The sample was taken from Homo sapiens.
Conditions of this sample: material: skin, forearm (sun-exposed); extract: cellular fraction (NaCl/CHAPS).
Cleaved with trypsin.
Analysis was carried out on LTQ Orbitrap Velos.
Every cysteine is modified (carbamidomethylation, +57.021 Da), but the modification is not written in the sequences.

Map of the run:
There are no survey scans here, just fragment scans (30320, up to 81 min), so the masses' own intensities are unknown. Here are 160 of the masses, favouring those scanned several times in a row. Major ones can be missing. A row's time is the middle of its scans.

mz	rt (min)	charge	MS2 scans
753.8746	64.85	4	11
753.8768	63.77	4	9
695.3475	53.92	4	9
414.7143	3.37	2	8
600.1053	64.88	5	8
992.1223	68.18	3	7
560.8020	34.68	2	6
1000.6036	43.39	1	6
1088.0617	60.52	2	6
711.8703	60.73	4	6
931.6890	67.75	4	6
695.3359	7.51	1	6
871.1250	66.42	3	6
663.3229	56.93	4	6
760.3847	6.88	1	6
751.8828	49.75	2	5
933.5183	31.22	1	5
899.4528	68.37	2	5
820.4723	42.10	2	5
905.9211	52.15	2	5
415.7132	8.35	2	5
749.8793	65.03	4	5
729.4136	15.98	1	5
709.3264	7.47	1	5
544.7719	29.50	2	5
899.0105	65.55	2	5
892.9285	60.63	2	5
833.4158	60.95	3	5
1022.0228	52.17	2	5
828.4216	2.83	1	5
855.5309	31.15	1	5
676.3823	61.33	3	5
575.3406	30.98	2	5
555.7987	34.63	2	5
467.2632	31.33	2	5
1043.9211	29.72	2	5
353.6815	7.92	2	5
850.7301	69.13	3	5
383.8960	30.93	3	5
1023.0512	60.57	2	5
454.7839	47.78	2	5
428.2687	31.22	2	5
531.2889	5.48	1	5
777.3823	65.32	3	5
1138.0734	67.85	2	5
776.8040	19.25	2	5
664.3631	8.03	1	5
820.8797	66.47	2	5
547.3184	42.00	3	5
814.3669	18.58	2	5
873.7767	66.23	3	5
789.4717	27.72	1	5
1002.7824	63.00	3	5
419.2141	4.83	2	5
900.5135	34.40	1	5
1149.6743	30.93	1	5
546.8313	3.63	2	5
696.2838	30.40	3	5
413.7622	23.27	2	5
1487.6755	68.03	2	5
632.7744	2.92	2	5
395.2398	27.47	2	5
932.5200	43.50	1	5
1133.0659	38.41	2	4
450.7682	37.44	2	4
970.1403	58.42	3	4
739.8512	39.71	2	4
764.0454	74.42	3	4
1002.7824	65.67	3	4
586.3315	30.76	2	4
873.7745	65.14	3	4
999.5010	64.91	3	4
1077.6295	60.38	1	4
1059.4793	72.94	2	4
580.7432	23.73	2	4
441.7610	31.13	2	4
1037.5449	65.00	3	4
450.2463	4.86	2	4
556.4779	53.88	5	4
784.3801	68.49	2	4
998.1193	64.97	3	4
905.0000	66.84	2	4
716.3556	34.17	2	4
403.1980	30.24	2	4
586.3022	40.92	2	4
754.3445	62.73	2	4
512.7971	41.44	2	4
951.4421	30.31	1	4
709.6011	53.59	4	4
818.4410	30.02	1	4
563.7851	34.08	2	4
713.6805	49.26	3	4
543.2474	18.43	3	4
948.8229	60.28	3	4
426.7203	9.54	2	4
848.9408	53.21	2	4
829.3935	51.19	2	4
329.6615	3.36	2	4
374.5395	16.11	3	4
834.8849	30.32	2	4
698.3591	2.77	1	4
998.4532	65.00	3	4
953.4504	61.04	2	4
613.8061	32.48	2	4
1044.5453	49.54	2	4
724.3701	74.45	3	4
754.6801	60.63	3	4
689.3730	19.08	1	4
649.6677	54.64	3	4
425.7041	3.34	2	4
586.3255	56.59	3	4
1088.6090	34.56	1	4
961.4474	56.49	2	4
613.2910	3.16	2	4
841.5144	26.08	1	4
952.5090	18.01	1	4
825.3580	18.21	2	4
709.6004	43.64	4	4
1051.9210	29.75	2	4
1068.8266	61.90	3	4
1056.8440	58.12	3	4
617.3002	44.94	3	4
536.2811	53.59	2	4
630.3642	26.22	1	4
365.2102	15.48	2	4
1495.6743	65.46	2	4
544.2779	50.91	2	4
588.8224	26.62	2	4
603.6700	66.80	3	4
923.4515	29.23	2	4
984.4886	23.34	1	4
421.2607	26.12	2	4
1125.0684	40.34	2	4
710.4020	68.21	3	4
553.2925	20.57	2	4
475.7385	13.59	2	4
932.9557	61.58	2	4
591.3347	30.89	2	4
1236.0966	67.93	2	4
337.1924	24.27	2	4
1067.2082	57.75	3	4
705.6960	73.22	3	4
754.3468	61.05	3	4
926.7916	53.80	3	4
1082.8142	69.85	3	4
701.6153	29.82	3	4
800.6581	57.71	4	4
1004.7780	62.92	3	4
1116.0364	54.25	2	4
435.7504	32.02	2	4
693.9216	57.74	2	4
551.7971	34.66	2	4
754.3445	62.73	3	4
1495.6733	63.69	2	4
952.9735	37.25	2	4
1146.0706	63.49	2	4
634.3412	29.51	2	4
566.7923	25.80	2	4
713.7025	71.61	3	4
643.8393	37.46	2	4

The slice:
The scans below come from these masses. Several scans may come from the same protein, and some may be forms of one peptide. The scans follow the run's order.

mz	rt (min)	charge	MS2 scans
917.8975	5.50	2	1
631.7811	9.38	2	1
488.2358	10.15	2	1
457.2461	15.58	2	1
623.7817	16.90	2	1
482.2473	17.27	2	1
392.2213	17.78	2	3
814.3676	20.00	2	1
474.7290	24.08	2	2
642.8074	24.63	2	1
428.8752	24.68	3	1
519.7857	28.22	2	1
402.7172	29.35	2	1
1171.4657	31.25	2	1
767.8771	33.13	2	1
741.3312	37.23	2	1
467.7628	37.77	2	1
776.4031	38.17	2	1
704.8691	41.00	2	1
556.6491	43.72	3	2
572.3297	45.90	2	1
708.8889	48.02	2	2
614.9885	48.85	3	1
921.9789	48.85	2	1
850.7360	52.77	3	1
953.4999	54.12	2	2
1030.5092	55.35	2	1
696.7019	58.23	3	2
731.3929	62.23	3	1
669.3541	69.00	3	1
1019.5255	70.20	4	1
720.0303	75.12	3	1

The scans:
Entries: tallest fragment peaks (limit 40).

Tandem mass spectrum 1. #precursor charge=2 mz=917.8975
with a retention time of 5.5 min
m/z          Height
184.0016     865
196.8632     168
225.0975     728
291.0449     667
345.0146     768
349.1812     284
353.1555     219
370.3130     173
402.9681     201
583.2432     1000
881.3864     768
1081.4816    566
Interpreted peaks: 349.1812 = y3 +SSR, 1081.4816 = y11, 225.0975 = b2 +SH, 353.1555 = b3 +Q, 881.3864 = b8
Top candidate: SHQEDRAGHGHSADSSR picked at isotope +1 (prob. 75%); something unlisted (prob. 25%)

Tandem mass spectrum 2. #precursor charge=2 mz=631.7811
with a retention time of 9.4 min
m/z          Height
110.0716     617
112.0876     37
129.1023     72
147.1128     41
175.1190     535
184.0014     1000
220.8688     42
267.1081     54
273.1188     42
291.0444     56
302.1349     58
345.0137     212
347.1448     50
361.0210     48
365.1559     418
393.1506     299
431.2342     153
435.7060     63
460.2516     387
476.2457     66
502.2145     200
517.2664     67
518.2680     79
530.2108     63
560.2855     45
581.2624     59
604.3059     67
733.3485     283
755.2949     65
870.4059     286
Interpreted peaks: 175.1190 = y1 +R, 476.2457 = y4 +SVD, 604.3059 = y5 +Q, 733.3485 = y6 +E, 870.4059 = y7 +H, 435.7060 = y7++, 393.1506 = b4, 530.2108 = b5 +H, 273.1188 = y2-NH3, 365.1559 = a4, 502.2145 = a5, 267.1081 = HE internal, 302.1349 = SVD internal, 110.0716 = imm(H), 112.0876 = imm(R-NH3)
Top candidate: [Gln->pyro-Glu]-QGSHHEQSVDR (prob. 99%)

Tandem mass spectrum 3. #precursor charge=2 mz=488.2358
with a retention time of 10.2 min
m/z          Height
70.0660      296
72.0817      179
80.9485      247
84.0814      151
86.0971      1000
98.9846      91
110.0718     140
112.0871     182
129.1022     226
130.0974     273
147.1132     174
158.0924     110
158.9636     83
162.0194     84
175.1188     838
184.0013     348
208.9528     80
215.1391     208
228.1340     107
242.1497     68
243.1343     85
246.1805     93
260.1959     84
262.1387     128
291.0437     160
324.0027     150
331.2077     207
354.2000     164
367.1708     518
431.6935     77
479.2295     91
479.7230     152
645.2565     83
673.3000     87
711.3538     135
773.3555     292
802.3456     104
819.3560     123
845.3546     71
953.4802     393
Interpreted peaks: 175.1188 = y1 +R, 331.2077 = y3 +GV, 711.3538 = y6 +NHE, 431.6935 = y7++ +E[Cation:Na], 645.2565 = b5, 158.0924 = y1-NH3, 845.3546 = y7-NH3, 479.2295 = prec-H2O++, 479.7230 = prec-NH3++, 72.0817 = imm(V), 86.0971 = imm(L/I), 110.0718 = imm(H), 112.0871 = imm(R-NH3)
Top candidate: IENHEGVR + a sodium ion in place of a proton (+21.982 Da) (site open) (prob. 90%)

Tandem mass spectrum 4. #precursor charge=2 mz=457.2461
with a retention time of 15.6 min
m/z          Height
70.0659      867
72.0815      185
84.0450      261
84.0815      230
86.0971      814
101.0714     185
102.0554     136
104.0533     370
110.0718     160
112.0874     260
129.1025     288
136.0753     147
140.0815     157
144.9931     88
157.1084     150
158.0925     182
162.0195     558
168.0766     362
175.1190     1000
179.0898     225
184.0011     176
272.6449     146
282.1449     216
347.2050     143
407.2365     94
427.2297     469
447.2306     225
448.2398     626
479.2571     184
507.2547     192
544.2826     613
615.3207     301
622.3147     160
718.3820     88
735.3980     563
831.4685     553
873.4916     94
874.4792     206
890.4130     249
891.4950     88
Interpreted peaks: none
Top candidate: no peptide assigned

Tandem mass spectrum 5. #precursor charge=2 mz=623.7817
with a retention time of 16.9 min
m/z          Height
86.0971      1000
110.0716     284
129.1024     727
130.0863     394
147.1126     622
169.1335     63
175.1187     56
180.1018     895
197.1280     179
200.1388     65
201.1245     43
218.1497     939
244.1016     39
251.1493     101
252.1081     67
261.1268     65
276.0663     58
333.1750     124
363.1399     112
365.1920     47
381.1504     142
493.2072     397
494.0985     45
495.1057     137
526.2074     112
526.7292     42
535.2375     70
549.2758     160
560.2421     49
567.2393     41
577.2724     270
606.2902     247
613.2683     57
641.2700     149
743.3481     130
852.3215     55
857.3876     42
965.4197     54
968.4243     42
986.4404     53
Interpreted peaks: 147.1126 = y1 +K, 218.1497 = y2 +A, 333.1750 = y3 +D, 493.2072 = y4 +C, 606.2902 = y5 +I, 743.3481 = y6 +H, 857.3876 = y7 +N, 986.4404 = y8 +E, 567.2393 = y9++ +M[Oxidation], 261.1268 = b2 +IM[Oxidation], 641.2700 = b5 +ENH, 129.1024 = y1-H2O, 130.0863 = y1-NH3, 200.1388 = y2-H2O, 201.1245 = y2-NH3, 968.4243 = y8-H2O, 535.2375 = y9-CH4SO++, 197.1280 = b2-CH4SO, 577.2724 = b5-CH4SO, 965.4197 = b8-CH4SO, 251.1493 = HI internal, 252.1081 = NH internal, 276.0663 = CD internal, 363.1399 = ENH-H2O internal, 365.1920 = NHI internal, 381.1504 = ENH internal, 526.2074 = HICD internal, 86.0971 = imm(L/I), 110.0716 = imm(H)
Top candidate: IM[Oxidation]ENHICDAK (prob. 99%)

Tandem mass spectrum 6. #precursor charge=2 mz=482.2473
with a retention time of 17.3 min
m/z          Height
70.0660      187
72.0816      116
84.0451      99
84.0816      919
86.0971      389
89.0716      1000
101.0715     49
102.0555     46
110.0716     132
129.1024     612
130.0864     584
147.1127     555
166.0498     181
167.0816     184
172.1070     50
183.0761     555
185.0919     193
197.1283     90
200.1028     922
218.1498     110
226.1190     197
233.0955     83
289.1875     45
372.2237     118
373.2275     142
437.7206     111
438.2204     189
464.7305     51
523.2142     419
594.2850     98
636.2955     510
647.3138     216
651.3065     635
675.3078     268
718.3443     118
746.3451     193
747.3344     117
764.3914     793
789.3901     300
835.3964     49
Interpreted peaks: 147.1127 = y1 +K, 218.1498 = y2 +A, 289.1875 = y3 +A, 594.2850 = y6 +GPE[Cation:Na], 651.3065 = y7 +G, 764.3914 = y8 +L, 200.1028 = b2 +AQ, 675.3078 = b7, 746.3451 = b8 +A, 129.1024 = y1-H2O, 130.0864 = y1-NH3, 437.7206 = y9-H2O++, 183.0761 = b2-NH3, 172.1070 = a2, 647.3138 = a7, 718.3443 = a8, 70.0660 = imm(P), 84.0451 = imm(Q-NH3), 84.0816 = imm(K-NH3), 86.0971 = imm(L/I), 101.0715 = imm(Q)
Top candidate: AQLGGPEAAK plus a sodium ion in place of a proton (+21.982 Da), site not determined (prob. 90%)

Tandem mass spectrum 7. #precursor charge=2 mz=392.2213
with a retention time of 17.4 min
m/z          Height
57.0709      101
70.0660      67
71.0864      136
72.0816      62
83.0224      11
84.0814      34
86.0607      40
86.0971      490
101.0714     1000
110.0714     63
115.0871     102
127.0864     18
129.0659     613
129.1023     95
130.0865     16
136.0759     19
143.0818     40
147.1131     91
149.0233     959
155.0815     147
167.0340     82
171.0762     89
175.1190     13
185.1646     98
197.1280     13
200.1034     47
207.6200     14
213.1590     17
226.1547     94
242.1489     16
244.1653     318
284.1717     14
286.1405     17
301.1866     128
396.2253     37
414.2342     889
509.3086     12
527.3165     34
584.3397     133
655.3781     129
Interpreted peaks: 147.1131 = y1 +K, 244.1653 = y2 +P, 301.1866 = y3 +G, 655.3781 = y7, 129.0659 = b2 +GA, 129.1023 = y1-H2O, 130.0865 = y1-NH3, 226.1547 = y2-H2O, 242.1489 = y5-H2O++, 101.0714 = a2, 70.0660 = imm(P), 72.0816 = imm(V), 84.0814 = imm(K-NH3)
Top candidate: GAPGVTGPK (prob. 65%); something unlisted (prob. 35%)

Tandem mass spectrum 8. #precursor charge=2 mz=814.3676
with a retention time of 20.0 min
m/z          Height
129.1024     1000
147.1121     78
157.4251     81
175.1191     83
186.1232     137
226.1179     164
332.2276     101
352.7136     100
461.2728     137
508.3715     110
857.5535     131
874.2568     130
Interpreted peaks: none
Top candidate: not identified

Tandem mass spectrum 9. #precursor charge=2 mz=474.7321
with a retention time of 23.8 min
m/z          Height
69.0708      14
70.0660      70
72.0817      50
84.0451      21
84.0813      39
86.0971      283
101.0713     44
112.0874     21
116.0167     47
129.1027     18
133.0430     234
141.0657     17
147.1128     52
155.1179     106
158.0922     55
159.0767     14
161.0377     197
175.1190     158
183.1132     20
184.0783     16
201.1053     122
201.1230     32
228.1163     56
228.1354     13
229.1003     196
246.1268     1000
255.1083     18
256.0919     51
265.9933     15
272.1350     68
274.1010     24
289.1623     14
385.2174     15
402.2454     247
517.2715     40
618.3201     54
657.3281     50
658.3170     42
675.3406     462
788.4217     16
Interpreted peaks: 175.1190 = y1 +R, 289.1623 = y2 +N, 402.2454 = y3 +L, 517.2715 = y4 +D, 618.3201 = y5 +T, 675.3406 = y6 +G, 788.4217 = y7 +I, 158.0922 = y1-NH3, 272.1350 = y2-NH3, 385.2174 = y3-NH3, 657.3281 = y6-H2O, 658.3170 = y6-NH3, 133.0430 = a1, 246.1268 = a2, 141.0657 = GT-H2O internal, 159.0767 = GT internal, 228.1354 = LN internal, 256.0919 = GTD-H2O internal, 274.1010 = GTD internal, 86.0971 = imm(L/I), 112.0874 = imm(R-NH3)
Top candidate: CIGTDLNR (prob. 99%)

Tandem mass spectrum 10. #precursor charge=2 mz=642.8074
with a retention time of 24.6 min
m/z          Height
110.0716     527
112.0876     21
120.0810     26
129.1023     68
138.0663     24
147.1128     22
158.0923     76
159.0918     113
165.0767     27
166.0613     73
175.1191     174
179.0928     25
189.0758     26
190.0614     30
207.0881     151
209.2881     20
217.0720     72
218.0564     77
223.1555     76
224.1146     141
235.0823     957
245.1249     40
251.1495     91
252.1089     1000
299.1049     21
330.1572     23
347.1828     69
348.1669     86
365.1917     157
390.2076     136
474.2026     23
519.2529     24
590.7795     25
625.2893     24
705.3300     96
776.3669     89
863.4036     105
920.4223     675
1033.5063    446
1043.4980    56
Interpreted peaks: 175.1191 = y1 +R, 390.2076 = y3 +QS, 519.2529 = y4 +E, 705.3300 = y5 +W, 776.3669 = y6 +A, 863.4036 = y7 +S, 920.4223 = y8 +G, 1033.5063 = y9 +L, 252.1089 = b2 +NH, 365.1917 = b3 +L, 158.0923 = y1-NH3, 245.1249 = y2-NH3, 235.0823 = b2-NH3, 347.1828 = b3-H2O, 348.1669 = b3-NH3, 224.1146 = a2, 223.1555 = HL-CO internal, 251.1495 = HL internal, 110.0716 = imm(H), 112.0876 = imm(R-NH3), 159.0918 = imm(W)
Top candidate: NHLGSAWEQSR (prob. 99%)

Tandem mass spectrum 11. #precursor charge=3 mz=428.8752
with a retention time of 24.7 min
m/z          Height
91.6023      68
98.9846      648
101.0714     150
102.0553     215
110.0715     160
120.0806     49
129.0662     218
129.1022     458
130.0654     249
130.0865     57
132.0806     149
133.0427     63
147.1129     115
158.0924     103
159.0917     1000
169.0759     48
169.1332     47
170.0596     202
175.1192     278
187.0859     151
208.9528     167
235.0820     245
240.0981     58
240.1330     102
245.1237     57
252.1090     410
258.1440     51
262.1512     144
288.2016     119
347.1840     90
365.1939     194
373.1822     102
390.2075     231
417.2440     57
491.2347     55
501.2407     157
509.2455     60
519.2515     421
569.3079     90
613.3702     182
Same neutral mass as scan 10, in a different charge state and at about the same time. Shared peaks include that scan's b2, b3, y1, y3 and y4.
Interpreted peaks: 175.1192 = y1 +R, 262.1512 = y2 +S, 390.2075 = y3 +Q, 519.2515 = y4 +E, 252.1090 = b2 +NH, 365.1939 = b3 +L, 509.2455 = b5 +GS, 158.0924 = y1-NH3, 245.1237 = y2-NH3, 373.1822 = y3-NH3, 501.2407 = y4-H2O, 235.0820 = b2-NH3, 347.1840 = b3-H2O, 491.2347 = b5-H2O, 240.1330 = LGS-H2O internal, 258.1440 = LGS internal, 101.0714 = imm(Q), 102.0553 = imm(E), 110.0715 = imm(H), 159.0917 = imm(W)
Top candidate: NHLGSAWEQSR (prob. 99%)

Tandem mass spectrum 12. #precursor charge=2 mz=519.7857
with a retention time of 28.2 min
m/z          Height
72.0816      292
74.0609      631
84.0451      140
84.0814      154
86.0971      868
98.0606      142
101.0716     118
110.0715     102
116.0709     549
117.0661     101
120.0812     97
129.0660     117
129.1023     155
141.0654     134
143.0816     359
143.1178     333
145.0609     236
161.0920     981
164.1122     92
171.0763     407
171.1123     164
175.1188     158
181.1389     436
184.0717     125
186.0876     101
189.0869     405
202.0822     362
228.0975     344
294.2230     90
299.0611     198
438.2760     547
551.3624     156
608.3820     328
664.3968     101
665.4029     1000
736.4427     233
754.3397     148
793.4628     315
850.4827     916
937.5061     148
Interpreted peaks: 181.1389 = y1 +R[Label:13C(6)], 294.2230 = y2 +L, 438.2760 = y4 +GS, 551.3624 = y5 +L, 608.3820 = y6 +G, 665.4029 = y7 +G, 736.4427 = y8 +A, 793.4628 = y9 +G, 850.4827 = y10 +G, 189.0869 = b2 +TS, 164.1122 = y1-NH3, 171.0763 = b2-H2O, 228.0975 = b3-H2O, 74.0609 = a1, 161.0920 = a2, 101.0716 = GA-CO internal, 117.0661 = SG-CO internal, 129.0660 = GA internal, 143.1178 = GL-CO internal, 145.0609 = SG internal, 171.1123 = GL internal, 184.0717 = SGG-H2O internal, 186.0876 = GGA internal, 202.0822 = SGG internal, 86.0971 = imm(L/I)
Top candidate: TSGGAGGLGSLR[Label:13C(6)] (prob. 99%)

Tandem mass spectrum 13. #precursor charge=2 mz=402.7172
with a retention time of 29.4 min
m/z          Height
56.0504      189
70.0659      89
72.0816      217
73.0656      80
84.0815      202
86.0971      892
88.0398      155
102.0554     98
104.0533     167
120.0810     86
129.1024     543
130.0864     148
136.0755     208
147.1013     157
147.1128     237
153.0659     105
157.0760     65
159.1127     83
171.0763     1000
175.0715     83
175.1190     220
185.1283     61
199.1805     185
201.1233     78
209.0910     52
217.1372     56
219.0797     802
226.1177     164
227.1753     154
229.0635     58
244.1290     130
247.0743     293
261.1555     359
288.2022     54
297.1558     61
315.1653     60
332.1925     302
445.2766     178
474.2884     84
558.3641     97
Interpreted peaks: 147.1128 = y1 +K, 261.1555 = y2 +N, 332.1925 = y3 +A, 445.2766 = y4 +L, 558.3641 = y5 +L, 247.0743 = b2 +DM, 129.1024 = y1-H2O, 130.0864 = y1-NH3, 244.1290 = y2-NH3, 315.1653 = y3-NH3, 229.0635 = b2-H2O, 88.0398 = a1, 219.0797 = a2, 185.1283 = LA internal, 199.1805 = LL-CO internal, 227.1753 = LL internal, 84.0815 = imm(K-NH3), 86.0971 = imm(L/I), 104.0533 = imm(M)
Top candidate: DMLLANK (prob. 99%)

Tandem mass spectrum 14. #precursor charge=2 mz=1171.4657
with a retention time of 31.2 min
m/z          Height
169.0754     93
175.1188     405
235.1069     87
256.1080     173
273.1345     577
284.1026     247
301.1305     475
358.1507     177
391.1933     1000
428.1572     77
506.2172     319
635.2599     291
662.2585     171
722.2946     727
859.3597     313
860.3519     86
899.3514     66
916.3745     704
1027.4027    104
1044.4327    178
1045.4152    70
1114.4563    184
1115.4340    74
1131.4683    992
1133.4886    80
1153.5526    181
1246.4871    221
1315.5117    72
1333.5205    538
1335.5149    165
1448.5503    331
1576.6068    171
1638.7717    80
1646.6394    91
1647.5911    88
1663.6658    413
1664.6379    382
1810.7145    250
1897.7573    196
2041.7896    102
Interpreted peaks: 175.1188 = y1 +R, 391.1933 = y3 +SE, 506.2172 = y4 +D, 635.2599 = y5 +E, 722.2946 = y6 +S, 859.3597 = y7 +H, 916.3745 = y8 +G, 1044.4327 = y9 +Q, 1131.4683 = y10 +S, 1246.4871 = y11 +D, 1333.5205 = y12 +S, 1448.5503 = y13 +D, 1576.6068 = y14 +Q, 1663.6658 = y15 +S, 1810.7145 = y16 +F, 1897.7573 = y17 +S, 2041.7896 = y19 +GS, 1114.4563 = y20++ +W, 301.1305 = b2 +NW, 358.1507 = b3 +G, 899.3514 = y8-NH3, 1027.4027 = y9-NH3, 1315.5117 = y12-H2O, 1646.6394 = y15-NH3, 284.1026 = b2-NH3, 428.1572 = b4-NH3, 662.2585 = b6-NH3, 273.1345 = a2, 235.1069 = SF internal
Top candidate: NWGSSFSQDSDSQGHSEDSER (prob. 99%)

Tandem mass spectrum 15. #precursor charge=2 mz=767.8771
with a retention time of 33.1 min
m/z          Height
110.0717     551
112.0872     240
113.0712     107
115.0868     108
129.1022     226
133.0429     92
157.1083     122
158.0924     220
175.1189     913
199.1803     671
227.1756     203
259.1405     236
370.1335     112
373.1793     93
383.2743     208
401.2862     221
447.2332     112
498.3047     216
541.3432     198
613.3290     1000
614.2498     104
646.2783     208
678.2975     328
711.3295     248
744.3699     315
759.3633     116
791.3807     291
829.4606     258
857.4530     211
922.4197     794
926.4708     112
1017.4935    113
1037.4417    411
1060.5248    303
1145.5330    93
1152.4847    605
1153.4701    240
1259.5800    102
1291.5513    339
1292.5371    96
Interpreted peaks: 175.1189 = y1 +R, 447.2332 = y4 +GNT, 678.2975 = y6 +CA, 791.3807 = y7 +L, 922.4197 = y8 +M, 1037.4417 = y9 +D, 1152.4847 = y10 +D, 711.3295 = y12++ +VR[Methyl], 383.2743 = b3 +IVR[Methyl], 498.3047 = b4 +D, 613.3290 = b5 +D, 744.3699 = b6 +M, 857.4530 = b7 +L, 1017.4935 = b8 +C, 1145.5330 = b10 +AG, 1259.5800 = b11 +N, 157.1083 = y1-H2O, 158.0924 = y1-NH3, 259.1405 = y2-NH3, 373.1793 = y3-NH3, 829.4606 = a7, 759.3633 = prec-NH3++, 112.0872 = imm(R-NH3), 133.0429 = imm(C(cam))
Top candidate: IVR[Methyl]DDMLCAGNTR (prob. 70%); something unlisted (prob. 30%)

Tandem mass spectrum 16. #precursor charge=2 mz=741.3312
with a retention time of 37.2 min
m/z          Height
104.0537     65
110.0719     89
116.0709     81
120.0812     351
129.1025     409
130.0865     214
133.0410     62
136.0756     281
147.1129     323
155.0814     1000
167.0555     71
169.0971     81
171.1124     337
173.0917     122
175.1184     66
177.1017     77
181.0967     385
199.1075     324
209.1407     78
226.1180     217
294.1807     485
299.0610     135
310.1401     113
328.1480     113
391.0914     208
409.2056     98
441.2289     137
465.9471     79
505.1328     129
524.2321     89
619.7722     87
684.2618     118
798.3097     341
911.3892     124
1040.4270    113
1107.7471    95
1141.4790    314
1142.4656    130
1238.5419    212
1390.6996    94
Interpreted peaks: 147.1129 = y1 +K, 294.1807 = y2 +F, 409.2056 = y3 +D, 524.2321 = y4 +D, 684.2618 = y5 +C, 798.3097 = y6 +N, 911.3892 = y7 +L, 1040.4270 = y8 +E, 1141.4790 = y9 +T, 1238.5419 = y10 +P, 619.7722 = y10++, 173.0917 = b2 +AT, 129.1025 = y1-H2O, 130.0865 = y1-NH3, 155.0814 = b2-H2O, 226.1180 = b3-H2O, 169.0971 = AP internal, 171.1124 = PT-CO internal, 181.0967 = PT-H2O internal, 199.1075 = PT internal, 310.1401 = PTE-H2O internal, 328.1480 = PTE internal, 391.0914 = CDD internal, 505.1328 = NCDD internal, 120.0812 = imm(F), 133.0410 = imm(C(cam))
Top candidate: ATAPTELNCDDFK (prob. 99%)

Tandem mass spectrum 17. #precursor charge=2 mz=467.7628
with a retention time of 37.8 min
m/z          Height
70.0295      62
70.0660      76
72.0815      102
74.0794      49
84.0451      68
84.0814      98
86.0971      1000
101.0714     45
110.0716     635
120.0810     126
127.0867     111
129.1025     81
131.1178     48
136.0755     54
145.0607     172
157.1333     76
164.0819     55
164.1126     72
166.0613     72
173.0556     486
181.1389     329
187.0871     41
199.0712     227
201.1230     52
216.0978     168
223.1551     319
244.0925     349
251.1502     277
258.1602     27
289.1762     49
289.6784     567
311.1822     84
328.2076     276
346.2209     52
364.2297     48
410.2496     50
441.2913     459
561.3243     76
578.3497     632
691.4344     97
Interpreted peaks: 578.3497 = y4, 289.6784 = y4++, 691.4344 = y5 +I, 346.2209 = y5++, 410.2496 = y6++ +Q, 244.0925 = b2 +DQ, 258.1602 = y2-CH4SO, 561.3243 = y4-NH3, 216.0978 = a2, 84.0451 = imm(Q-NH3), 84.0814 = imm(K-NH3), 86.0971 = imm(L/I), 101.0714 = imm(Q)
Top candidate: DQIKKM[Oxidation]R (prob. 75%); something unlisted (prob. 25%)

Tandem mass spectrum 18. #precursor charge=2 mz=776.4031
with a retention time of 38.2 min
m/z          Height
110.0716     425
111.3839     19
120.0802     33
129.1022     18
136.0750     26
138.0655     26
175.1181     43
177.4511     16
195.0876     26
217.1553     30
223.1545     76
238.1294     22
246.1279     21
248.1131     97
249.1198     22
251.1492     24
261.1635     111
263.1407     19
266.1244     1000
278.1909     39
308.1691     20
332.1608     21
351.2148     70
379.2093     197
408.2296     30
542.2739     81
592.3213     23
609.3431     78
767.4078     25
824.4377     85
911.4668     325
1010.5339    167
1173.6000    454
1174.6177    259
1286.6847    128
Interpreted peaks: 824.4377 = y7, 1010.5339 = y9 +SV, 1173.6000 = y10 +Y, 1286.6847 = y11 +L, 266.1244 = b2 +QH, 379.2093 = b3 +L, 542.2739 = b4 +Y, 129.1022 = y1-H2O, 248.1131 = b2-H2O, 238.1294 = a2, 351.2148 = a3, 767.4078 = prec-H2O++, 110.0716 = imm(H), 120.0802 = imm(F), 136.0750 = imm(Y)
Top candidate: QHLYSVFDRATSK (prob. 90%)

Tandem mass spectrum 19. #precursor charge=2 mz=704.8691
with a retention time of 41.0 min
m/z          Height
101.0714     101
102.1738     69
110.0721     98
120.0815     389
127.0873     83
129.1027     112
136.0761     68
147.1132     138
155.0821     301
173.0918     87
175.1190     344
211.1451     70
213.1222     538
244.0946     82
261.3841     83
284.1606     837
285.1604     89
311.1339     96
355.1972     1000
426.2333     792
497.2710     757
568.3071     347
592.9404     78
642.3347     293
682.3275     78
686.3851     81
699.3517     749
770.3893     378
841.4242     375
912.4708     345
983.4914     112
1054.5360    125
Interpreted peaks: 175.1190 = y1 +R, 642.3347 = y8, 699.3517 = y9 +G, 770.3893 = y10 +A, 841.4242 = y11 +A, 912.4708 = y12 +A, 983.4914 = y13 +A, 1054.5360 = y14 +A, 213.1222 = b2 +[Acetyl]-AV, 284.1606 = b3 +A, 355.1972 = b4 +A, 426.2333 = b5 +A, 497.2710 = b6 +A, 568.3071 = b7 +A, 682.3275 = y9-NH3, 127.0873 = GP-CO internal, 155.0821 = GP internal
Top candidate: [Acetyl]-AVAAAAAAAGPAGAGGGR (prob. 99%)

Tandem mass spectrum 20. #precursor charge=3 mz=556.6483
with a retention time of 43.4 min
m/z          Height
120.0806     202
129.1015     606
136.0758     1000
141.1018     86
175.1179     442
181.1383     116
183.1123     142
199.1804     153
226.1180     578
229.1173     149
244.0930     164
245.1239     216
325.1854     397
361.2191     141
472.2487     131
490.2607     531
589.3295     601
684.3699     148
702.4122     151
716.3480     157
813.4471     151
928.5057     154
Interpreted peaks: none
Top candidate: no reliable match

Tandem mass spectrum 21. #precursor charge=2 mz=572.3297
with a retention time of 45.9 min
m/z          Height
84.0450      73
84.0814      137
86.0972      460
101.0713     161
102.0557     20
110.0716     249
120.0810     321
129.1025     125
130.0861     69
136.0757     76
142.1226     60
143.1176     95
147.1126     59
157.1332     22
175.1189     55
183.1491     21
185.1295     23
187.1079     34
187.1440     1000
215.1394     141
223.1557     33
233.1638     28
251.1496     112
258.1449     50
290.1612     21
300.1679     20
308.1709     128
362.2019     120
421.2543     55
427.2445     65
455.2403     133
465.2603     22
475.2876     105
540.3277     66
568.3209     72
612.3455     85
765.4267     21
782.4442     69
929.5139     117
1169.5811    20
Interpreted peaks: 147.1126 = y1 +K, 475.2876 = y4 +LSQ, 612.3455 = y5 +H, 929.5139 = y8 +FGL, 465.2603 = y8++, 215.1394 = b2 +TL, 362.2019 = b3 +F, 782.4442 = b7, 129.1025 = y1-H2O, 130.0861 = y1-NH3, 258.1449 = y2-NH3, 765.4267 = y7-NH3, 187.1440 = a2, 223.1557 = LH-CO internal, 251.1496 = LH internal, 308.1709 = GLH internal, 421.2543 = GLHL internal, 455.2403 = FGLH internal, 84.0450 = imm(Q-NH3), 84.0814 = imm(K-NH3), 86.0972 = imm(L/I), 101.0713 = imm(Q), 110.0716 = imm(H), 120.0810 = imm(F)
Top candidate: TLFGLHLSQK (prob. 99%)

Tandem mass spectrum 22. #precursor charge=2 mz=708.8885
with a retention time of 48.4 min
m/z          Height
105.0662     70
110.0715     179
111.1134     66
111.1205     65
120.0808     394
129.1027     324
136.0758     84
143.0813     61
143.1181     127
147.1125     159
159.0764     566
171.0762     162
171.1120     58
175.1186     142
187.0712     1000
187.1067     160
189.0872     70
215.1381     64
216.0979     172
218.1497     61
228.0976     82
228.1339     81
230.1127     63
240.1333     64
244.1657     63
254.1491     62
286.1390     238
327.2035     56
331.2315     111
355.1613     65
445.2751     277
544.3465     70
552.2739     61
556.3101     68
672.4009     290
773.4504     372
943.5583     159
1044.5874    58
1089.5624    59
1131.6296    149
Interpreted peaks: 147.1125 = y1 +K, 218.1497 = y2 +A, 331.2315 = y3 +L, 445.2751 = y4 +N, 544.3465 = y5 +V, 672.4009 = y7 +GA, 773.4504 = y8 +T, 943.5583 = y10 +GL, 1131.6296 = y12 +ST, 187.0712 = b2 +DA, 286.1390 = b3 +V, 129.1027 = y1-H2O, 355.1613 = b4-H2O, 159.0764 = a2, 143.1181 = AV-CO internal, 171.0762 = ST-H2O internal, 171.1120 = AV internal, 187.1067 = VS internal, 189.0872 = ST internal, 215.1381 = LT internal, 228.1339 = NL internal, 230.1127 = TGA internal, 327.2035 = VNL internal
Top candidate: DAVSTGLTGAVNLAK (prob. 99%)

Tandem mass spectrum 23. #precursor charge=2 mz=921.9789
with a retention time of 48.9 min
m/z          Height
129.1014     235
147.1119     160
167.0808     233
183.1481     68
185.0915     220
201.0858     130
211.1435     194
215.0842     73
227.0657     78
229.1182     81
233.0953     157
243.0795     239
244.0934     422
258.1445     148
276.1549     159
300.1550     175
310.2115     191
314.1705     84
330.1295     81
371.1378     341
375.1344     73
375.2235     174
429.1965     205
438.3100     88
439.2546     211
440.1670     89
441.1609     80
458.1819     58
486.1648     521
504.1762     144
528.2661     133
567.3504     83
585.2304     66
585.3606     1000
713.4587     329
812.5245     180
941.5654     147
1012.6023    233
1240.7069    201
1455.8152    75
Interpreted peaks: 147.1119 = y1 +K, 276.1549 = y2 +E, 375.2235 = y3 +V, 585.3606 = y5 +PL, 713.4587 = y6 +K, 812.5245 = y7 +V, 941.5654 = y8 +E, 1012.6023 = y9 +A, 1240.7069 = y11 +DL, 504.1762 = b4, 129.1014 = y1-H2O, 258.1445 = y2-H2O, 567.3504 = y5-H2O, 243.0795 = b2-H2O, 371.1378 = b3-H2O, 486.1648 = b4-H2O, 585.2304 = b5-H2O, 233.0953 = a2, 183.1481 = PL-CO internal, 201.0858 = AE internal, 211.1435 = PL internal, 229.1182 = DL internal, 244.0934 = QD internal, 300.1550 = DLA internal, 310.2115 = PLV internal, 314.1705 = LAE internal, 330.1295 = DVD internal, 375.1344 = MQD internal, 429.1965 = DLAE internal, 438.3100 = VKPL internal, 439.2546 = PLVE internal
Top candidate: EMQDVDLAEVKPLVEK (prob. 99%)

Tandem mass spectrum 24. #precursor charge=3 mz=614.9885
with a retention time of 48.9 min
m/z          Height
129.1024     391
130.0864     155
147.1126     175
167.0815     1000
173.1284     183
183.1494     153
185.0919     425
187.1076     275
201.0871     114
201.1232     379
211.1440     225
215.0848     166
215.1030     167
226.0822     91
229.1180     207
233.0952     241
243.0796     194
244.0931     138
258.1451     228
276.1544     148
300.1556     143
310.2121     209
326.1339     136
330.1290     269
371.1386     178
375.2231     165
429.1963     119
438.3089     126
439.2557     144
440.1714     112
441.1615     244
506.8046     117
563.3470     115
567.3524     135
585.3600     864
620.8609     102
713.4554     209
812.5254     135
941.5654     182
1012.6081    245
Same neutral mass as scan 23, in a different charge state and at about the same time. Shared peaks include scan 23's y1, y2, y3, y5, y6, y7, y8 and y9.
Interpreted peaks: 147.1126 = y1 +K, 276.1544 = y2 +E, 375.2231 = y3 +V, 585.3600 = y5 +PL, 713.4554 = y6 +K, 812.5254 = y7 +V, 941.5654 = y8 +E, 1012.6081 = y9 +A, 506.8046 = y9++, 563.3470 = y10++ +L, 620.8609 = y11++ +D, 129.1024 = y1-H2O, 130.0864 = y1-NH3, 258.1451 = y2-H2O, 567.3524 = y5-H2O, 243.0796 = b2-H2O, 371.1386 = b3-H2O, 233.0952 = a2, 300.1556 = DLA internal, 310.2121 = PLV internal, 330.1290 = DVD internal, 429.1963 = DLAE internal, 438.3089 = VKPL internal, 439.2557 = PLVE internal
Top candidate: EMQDVDLAEVKPLVEK (prob. 99%)

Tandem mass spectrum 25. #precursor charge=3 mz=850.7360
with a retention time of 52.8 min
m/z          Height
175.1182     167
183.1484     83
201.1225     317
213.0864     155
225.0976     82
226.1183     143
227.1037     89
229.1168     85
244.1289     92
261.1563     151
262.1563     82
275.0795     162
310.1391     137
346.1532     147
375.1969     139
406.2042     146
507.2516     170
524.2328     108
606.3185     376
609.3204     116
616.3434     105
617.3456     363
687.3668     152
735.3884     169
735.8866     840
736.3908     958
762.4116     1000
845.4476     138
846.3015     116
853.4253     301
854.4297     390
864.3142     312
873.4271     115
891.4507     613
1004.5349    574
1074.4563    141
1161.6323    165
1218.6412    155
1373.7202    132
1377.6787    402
Interpreted peaks: 175.1182 = y1 +R, 406.2042 = y4 +SGS, 507.2516 = y5 +T, 606.3185 = y6 +V, 762.4116 = y8 +GV, 891.4507 = y9 +E, 1004.5349 = y10 +L, 1377.6787 = y14, 864.3142 = b9, 1074.4563 = b11 +PL, 846.3015 = b9-H2O, 201.1225 = VT internal, 275.0795 = CGG internal, 346.1532 = CKG internal
Top candidate: DSCKGDSGGPLVCGGVLEGVVTSGSR (prob. 90%)

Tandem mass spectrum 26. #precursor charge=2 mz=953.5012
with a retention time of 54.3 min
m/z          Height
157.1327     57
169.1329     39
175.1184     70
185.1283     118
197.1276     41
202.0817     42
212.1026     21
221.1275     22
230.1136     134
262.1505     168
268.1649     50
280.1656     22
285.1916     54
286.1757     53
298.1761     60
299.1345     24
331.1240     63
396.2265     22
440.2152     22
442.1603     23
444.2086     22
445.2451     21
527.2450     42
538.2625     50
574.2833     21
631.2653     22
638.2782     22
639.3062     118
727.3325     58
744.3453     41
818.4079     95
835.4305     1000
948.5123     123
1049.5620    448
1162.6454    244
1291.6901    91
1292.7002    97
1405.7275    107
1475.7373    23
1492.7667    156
Interpreted peaks: 175.1184 = y1 +R, 262.1505 = y2 +S, 538.2625 = y4 +FE, 639.3062 = y5 +T, 835.4305 = y7 +PV, 948.5123 = y8 +I, 1049.5620 = y9 +T, 1162.6454 = y10 +I, 1291.6901 = y11 +E, 1405.7275 = y12 +N, 1492.7667 = y13 +S, 185.1283 = b2 +LA, 286.1757 = b3 +T, 744.3453 = b7, 818.4079 = y7-NH3, 1475.7373 = y13-NH3, 268.1649 = b3-H2O, 396.2265 = b4-H2O, 727.3325 = b7-NH3, 157.1327 = a2, 169.1329 = PV-CO internal, 197.1276 = PV internal, 202.0817 = SN internal, 212.1026 = TQ-H2O internal, 230.1136 = TQ internal, 280.1656 = PVT-H2O internal, 298.1761 = PVT internal, 331.1240 = SNE internal, 444.2086 = SNEI internal, 445.2451 = PVTF internal, 574.2833 = PVTFE internal, 1292.7002 = y11 isotope
Top candidate: LATQSNEITIPVTFESR (prob. 99%)

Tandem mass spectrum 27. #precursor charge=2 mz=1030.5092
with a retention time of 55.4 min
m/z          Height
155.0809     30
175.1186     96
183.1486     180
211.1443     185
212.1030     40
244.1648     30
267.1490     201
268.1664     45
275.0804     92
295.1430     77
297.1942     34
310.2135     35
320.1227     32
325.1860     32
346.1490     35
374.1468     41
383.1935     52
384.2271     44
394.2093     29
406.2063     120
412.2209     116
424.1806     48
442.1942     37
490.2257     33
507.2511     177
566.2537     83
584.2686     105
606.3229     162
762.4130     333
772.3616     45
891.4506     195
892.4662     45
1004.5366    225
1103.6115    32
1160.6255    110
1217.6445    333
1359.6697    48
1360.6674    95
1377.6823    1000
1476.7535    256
Relative to scan 25, the neutral mass is about 490.18 Da lighter. Shared peaks include that scan's y1, y4, y5, y6, y8, y9, y10 and y14. Moved by the same mass: scan 25's b11 to 584.2686 (b7 here).
Interpreted peaks: 175.1186 = y1 +R, 406.2063 = y4 +SGS, 507.2511 = y5 +T, 606.3229 = y6 +V, 762.4130 = y8 +GV, 891.4506 = y9 +E, 1004.5366 = y10 +L, 1103.6115 = y11 +V, 1160.6255 = y12 +G, 1217.6445 = y13 +G, 1377.6823 = y14 +C, 1476.7535 = y15 +V, 584.2686 = b7, 490.2257 = y5-NH3, 1359.6697 = y14-H2O, 1360.6674 = y14-NH3, 892.4662 = y19-NH3++, 566.2537 = b7-H2O, 155.0809 = GP internal, 183.1486 = PL-CO internal, 211.1443 = PL internal, 212.1030 = GGP internal, 268.1664 = GPL internal, 275.0804 = CGG internal, 310.2135 = PLV internal, 325.1860 = GGPL internal, 374.1468 = VCGG internal
Top candidate: GDSGGPLVCGGVLEGVVTSGSR (prob. 99%)

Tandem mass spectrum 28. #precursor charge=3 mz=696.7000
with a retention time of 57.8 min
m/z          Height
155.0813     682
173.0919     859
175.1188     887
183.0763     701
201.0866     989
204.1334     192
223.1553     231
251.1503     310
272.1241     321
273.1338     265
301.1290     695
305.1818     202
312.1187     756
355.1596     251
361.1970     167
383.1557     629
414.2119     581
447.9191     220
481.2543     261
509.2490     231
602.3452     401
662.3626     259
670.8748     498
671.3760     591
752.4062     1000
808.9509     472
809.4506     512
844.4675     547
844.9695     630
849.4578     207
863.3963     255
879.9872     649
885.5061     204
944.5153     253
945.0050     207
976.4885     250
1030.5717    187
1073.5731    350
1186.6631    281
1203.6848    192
Interpreted peaks: 175.1188 = y1 +R, 849.4578 = y6, 1203.6848 = y9 +LQL, 602.3452 = y9++, 670.8748 = y10++ +H, 752.4062 = y11++ +Y, 808.9509 = y12++ +I, 844.4675 = y13++ +A, 879.9872 = y14++ +A, 944.5153 = y15++ +E, 201.0866 = b2 +EA, 1073.5731 = y8-NH3, 1186.6631 = y9-NH3, 662.3626 = y10-NH3++, 183.0763 = b2-H2O, 312.1187 = b3-H2O, 383.1557 = b4-H2O, 173.0919 = a2, 223.1553 = HL-CO internal, 251.1503 = HL internal, 272.1241 = AEA internal, 273.1338 = YH-CO internal, 301.1290 = YH internal, 414.2119 = IYH internal, 671.3760 = y10++ isotope, 809.4506 = y12++ isotope, 844.9695 = y13++ isotope
Top candidate: EAEAAIYHLQLFEELRR (prob. 99%)

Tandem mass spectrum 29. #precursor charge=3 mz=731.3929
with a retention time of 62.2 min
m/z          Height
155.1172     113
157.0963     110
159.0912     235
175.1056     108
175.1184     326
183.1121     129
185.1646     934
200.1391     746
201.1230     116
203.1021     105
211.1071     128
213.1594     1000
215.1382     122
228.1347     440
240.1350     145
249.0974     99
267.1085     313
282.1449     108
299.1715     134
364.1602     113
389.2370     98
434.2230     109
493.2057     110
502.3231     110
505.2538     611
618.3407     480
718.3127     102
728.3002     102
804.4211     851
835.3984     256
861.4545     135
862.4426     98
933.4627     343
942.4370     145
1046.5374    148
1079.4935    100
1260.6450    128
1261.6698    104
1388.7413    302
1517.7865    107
Interpreted peaks: 175.1184 = y1 +R, 434.2230 = y3 +CV, 505.2538 = y4 +A, 618.3407 = y5 +I, 933.4627 = y7 +EW, 1046.5374 = y8 +L, 1260.6450 = y10 +DV, 1517.7865 = y12 +EK, 213.1594 = b2 +VL, 804.4211 = b7, 1388.7413 = b12, 185.1646 = a2, 249.0974 = EH-H2O internal, 267.1085 = EH internal, 364.1602 = PEH internal, 493.2057 = PEHE internal, 159.0912 = imm(W)
Top candidate: VLVPEHEKDVLEWIACVR (prob. 99%)
Probably mixed in: NLATTVTEEILEK (2+), giving 228.1347 = b2, 299.1715 = b3, 389.2370 = y3, 502.3231 = y4, 861.4545 = y7

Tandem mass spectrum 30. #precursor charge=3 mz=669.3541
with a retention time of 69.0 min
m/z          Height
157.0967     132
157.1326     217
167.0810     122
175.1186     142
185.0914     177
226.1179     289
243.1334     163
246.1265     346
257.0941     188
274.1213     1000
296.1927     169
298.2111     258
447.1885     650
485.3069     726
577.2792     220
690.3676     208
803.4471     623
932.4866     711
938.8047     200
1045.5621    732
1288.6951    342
Interpreted peaks: 175.1186 = y1 +R, 577.2792 = y4 +ECI, 690.3676 = y5 +L, 803.4471 = y6 +L, 932.4866 = y7 +E, 1045.5621 = y8 +L, 1288.6951 = y10 +DK, 274.1213 = b2 +LC, 246.1265 = a2, 157.0967 = PS-CO internal, 167.0810 = PS-H2O internal, 185.0914 = PS internal, 243.1334 = LE internal, 447.1885 = PSFD internal
Top candidate: LCLPSFDKLELLECIR (prob. 99%)

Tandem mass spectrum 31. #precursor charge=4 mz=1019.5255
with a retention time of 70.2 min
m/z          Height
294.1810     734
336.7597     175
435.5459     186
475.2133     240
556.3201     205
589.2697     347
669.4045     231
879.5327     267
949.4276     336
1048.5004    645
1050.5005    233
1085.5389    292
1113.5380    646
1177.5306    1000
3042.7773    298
Interpreted peaks: 294.1810 = y2 +FK, 556.3201 = y4 +YV, 669.4045 = y5 +L, 879.5327 = y7 +PI, 949.4276 = b8, 475.2133 = b8++, 1048.5004 = b9 +V, 1177.5306 = b10 +E, 589.2697 = b10++, 1113.5380 = b10-CH4SO
Top candidate: VM[Oxidation]DRPGNYVEPTIVTGLGHDASIAHTETFAPILYVFK (prob. 60%); something unlisted (prob. 40%)

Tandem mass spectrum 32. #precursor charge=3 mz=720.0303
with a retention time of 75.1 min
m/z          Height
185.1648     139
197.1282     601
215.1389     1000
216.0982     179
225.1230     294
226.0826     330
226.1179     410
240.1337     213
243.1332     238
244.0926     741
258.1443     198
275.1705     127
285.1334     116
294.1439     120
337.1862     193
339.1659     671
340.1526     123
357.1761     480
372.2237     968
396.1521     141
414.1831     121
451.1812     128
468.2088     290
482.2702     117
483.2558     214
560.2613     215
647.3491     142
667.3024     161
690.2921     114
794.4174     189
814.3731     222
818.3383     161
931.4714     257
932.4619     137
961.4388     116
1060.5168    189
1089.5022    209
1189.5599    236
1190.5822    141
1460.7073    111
Interpreted peaks: 275.1705 = y2 +QK, 372.2237 = y3 +P, 647.3491 = y5 +FQ, 794.4174 = y6 +F, 931.4714 = y7 +H, 1060.5168 = y8 +E, 1189.5599 = y9 +E, 1460.7073 = y12 +SAI, 243.1332 = b2 +EL, 357.1761 = b3 +N, 258.1443 = y2-NH3, 482.2702 = y4-H2O, 483.2558 = y4-NH3, 225.1230 = b2-H2O, 339.1659 = b3-H2O, 340.1526 = b3-NH3, 468.2088 = b4-H2O, 215.1389 = a2, 216.0982 = NE-CO internal, 226.0826 = NE-H2O internal, 226.1179 = QP internal, 244.0926 = NE internal, 285.1334 = HF internal, 396.1521 = EEH internal, 560.2613 = HFFQ internal
Top candidate: ELNELVSAIEEHFFQPQK (prob. 99%)

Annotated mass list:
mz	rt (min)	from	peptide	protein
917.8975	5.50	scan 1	SHQEDRAGHGHSADSSR picked at isotope +1 (uncertain)	FLG, if the peptide is right
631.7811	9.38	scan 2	[Gln->pyro-Glu]-QGSHHEQSVDR	FLG
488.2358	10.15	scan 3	IENHEGVR, carrying a sodium ion in place of a proton (+21.982 Da) at an undetermined site	PKM
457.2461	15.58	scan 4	unlabelled	-
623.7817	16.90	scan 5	IM[Oxidation]ENHICDAK	TPSB2 (or a close relative)
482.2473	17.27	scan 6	AQLGGPEAAK, carrying a sodium ion in place of a proton (+21.982 Da) at an undetermined site	HSPB1
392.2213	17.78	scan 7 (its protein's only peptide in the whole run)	GAPGVTGPK (uncertain)	COL4A2, if the peptide is right (rests on one peptide)
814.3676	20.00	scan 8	unlabelled	-
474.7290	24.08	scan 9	CIGTDLNR	CPA3 (or a close relative)
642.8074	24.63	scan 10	NHLGSAWEQSR	FLG
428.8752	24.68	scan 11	NHLGSAWEQSR	FLG
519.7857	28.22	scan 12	TSGGAGGLGSLR[Label:13C(6)]	DES
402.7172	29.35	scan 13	DMLLANK	RPLP0 (or a close relative)
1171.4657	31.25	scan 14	NWGSSFSQDSDSQGHSEDSER	FLG
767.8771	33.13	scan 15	IVR[Methyl]DDMLCAGNTR (uncertain)	TPSB2 (or a close relative), if the peptide is right
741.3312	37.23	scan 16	ATAPTELNCDDFK	SPINK5
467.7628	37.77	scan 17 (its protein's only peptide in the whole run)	DQIKKM[Oxidation]R (uncertain)	CHMP5, if the peptide is right (rests on one peptide)
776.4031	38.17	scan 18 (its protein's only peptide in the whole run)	QHLYSVFDRATSK	RBP3 (rests on one peptide)
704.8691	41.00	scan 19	[Acetyl]-AVAAAAAAAGPAGAGGGR	SNTB1
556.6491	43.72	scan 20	unlabelled	-
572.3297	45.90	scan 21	TLFGLHLSQK	ATIC
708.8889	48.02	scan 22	DAVSTGLTGAVNLAK	PLIN4
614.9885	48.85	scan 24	EMQDVDLAEVKPLVEK	NDRG1
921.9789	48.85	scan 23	EMQDVDLAEVKPLVEK	NDRG1
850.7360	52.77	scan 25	DSCKGDSGGPLVCGGVLEGVVTSGSR	CFD
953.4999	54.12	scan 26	LATQSNEITIPVTFESR	HSPB1
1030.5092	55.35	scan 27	GDSGGPLVCGGVLEGVVTSGSR	CFD
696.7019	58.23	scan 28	EAEAAIYHLQLFEELRR	PKM
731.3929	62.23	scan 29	VLVPEHEKDVLEWIACVR	PREP
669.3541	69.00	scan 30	LCLPSFDKLELLECIR	BCAT2
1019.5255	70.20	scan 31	VM[Oxidation]DRPGNYVEPTIVTGLGHDASIAHTETFAPILYVFK (uncertain)	ALDH7A1, if the peptide is right
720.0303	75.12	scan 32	ELNELVSAIEEHFFQPQK	PGM2

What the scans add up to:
- Scans 2, 10, 11 and 14: 3 peptides of Filaggrin (FLG, P20930). These scans cover residues 853-863, 1941-1951 and 2562-2582 of its 4061 residues. Scan 1 may belong here too.
- Scans 3 and 28: 2 peptides of Pyruvate kinase PKM (PKM, P14618). These scans cover residues 271-278 and 384-400 of its 531 residues.
- Scans 6 and 26: 2 peptides of Heat shock protein beta-1 (HSPB1, P04792). These scans cover residues 172-198 of its 205 residues.
- Scans 25 and 27: 2 peptides of Complement factor D (CFD, P00746). These scans cover residues 202-227 of its 253 residues.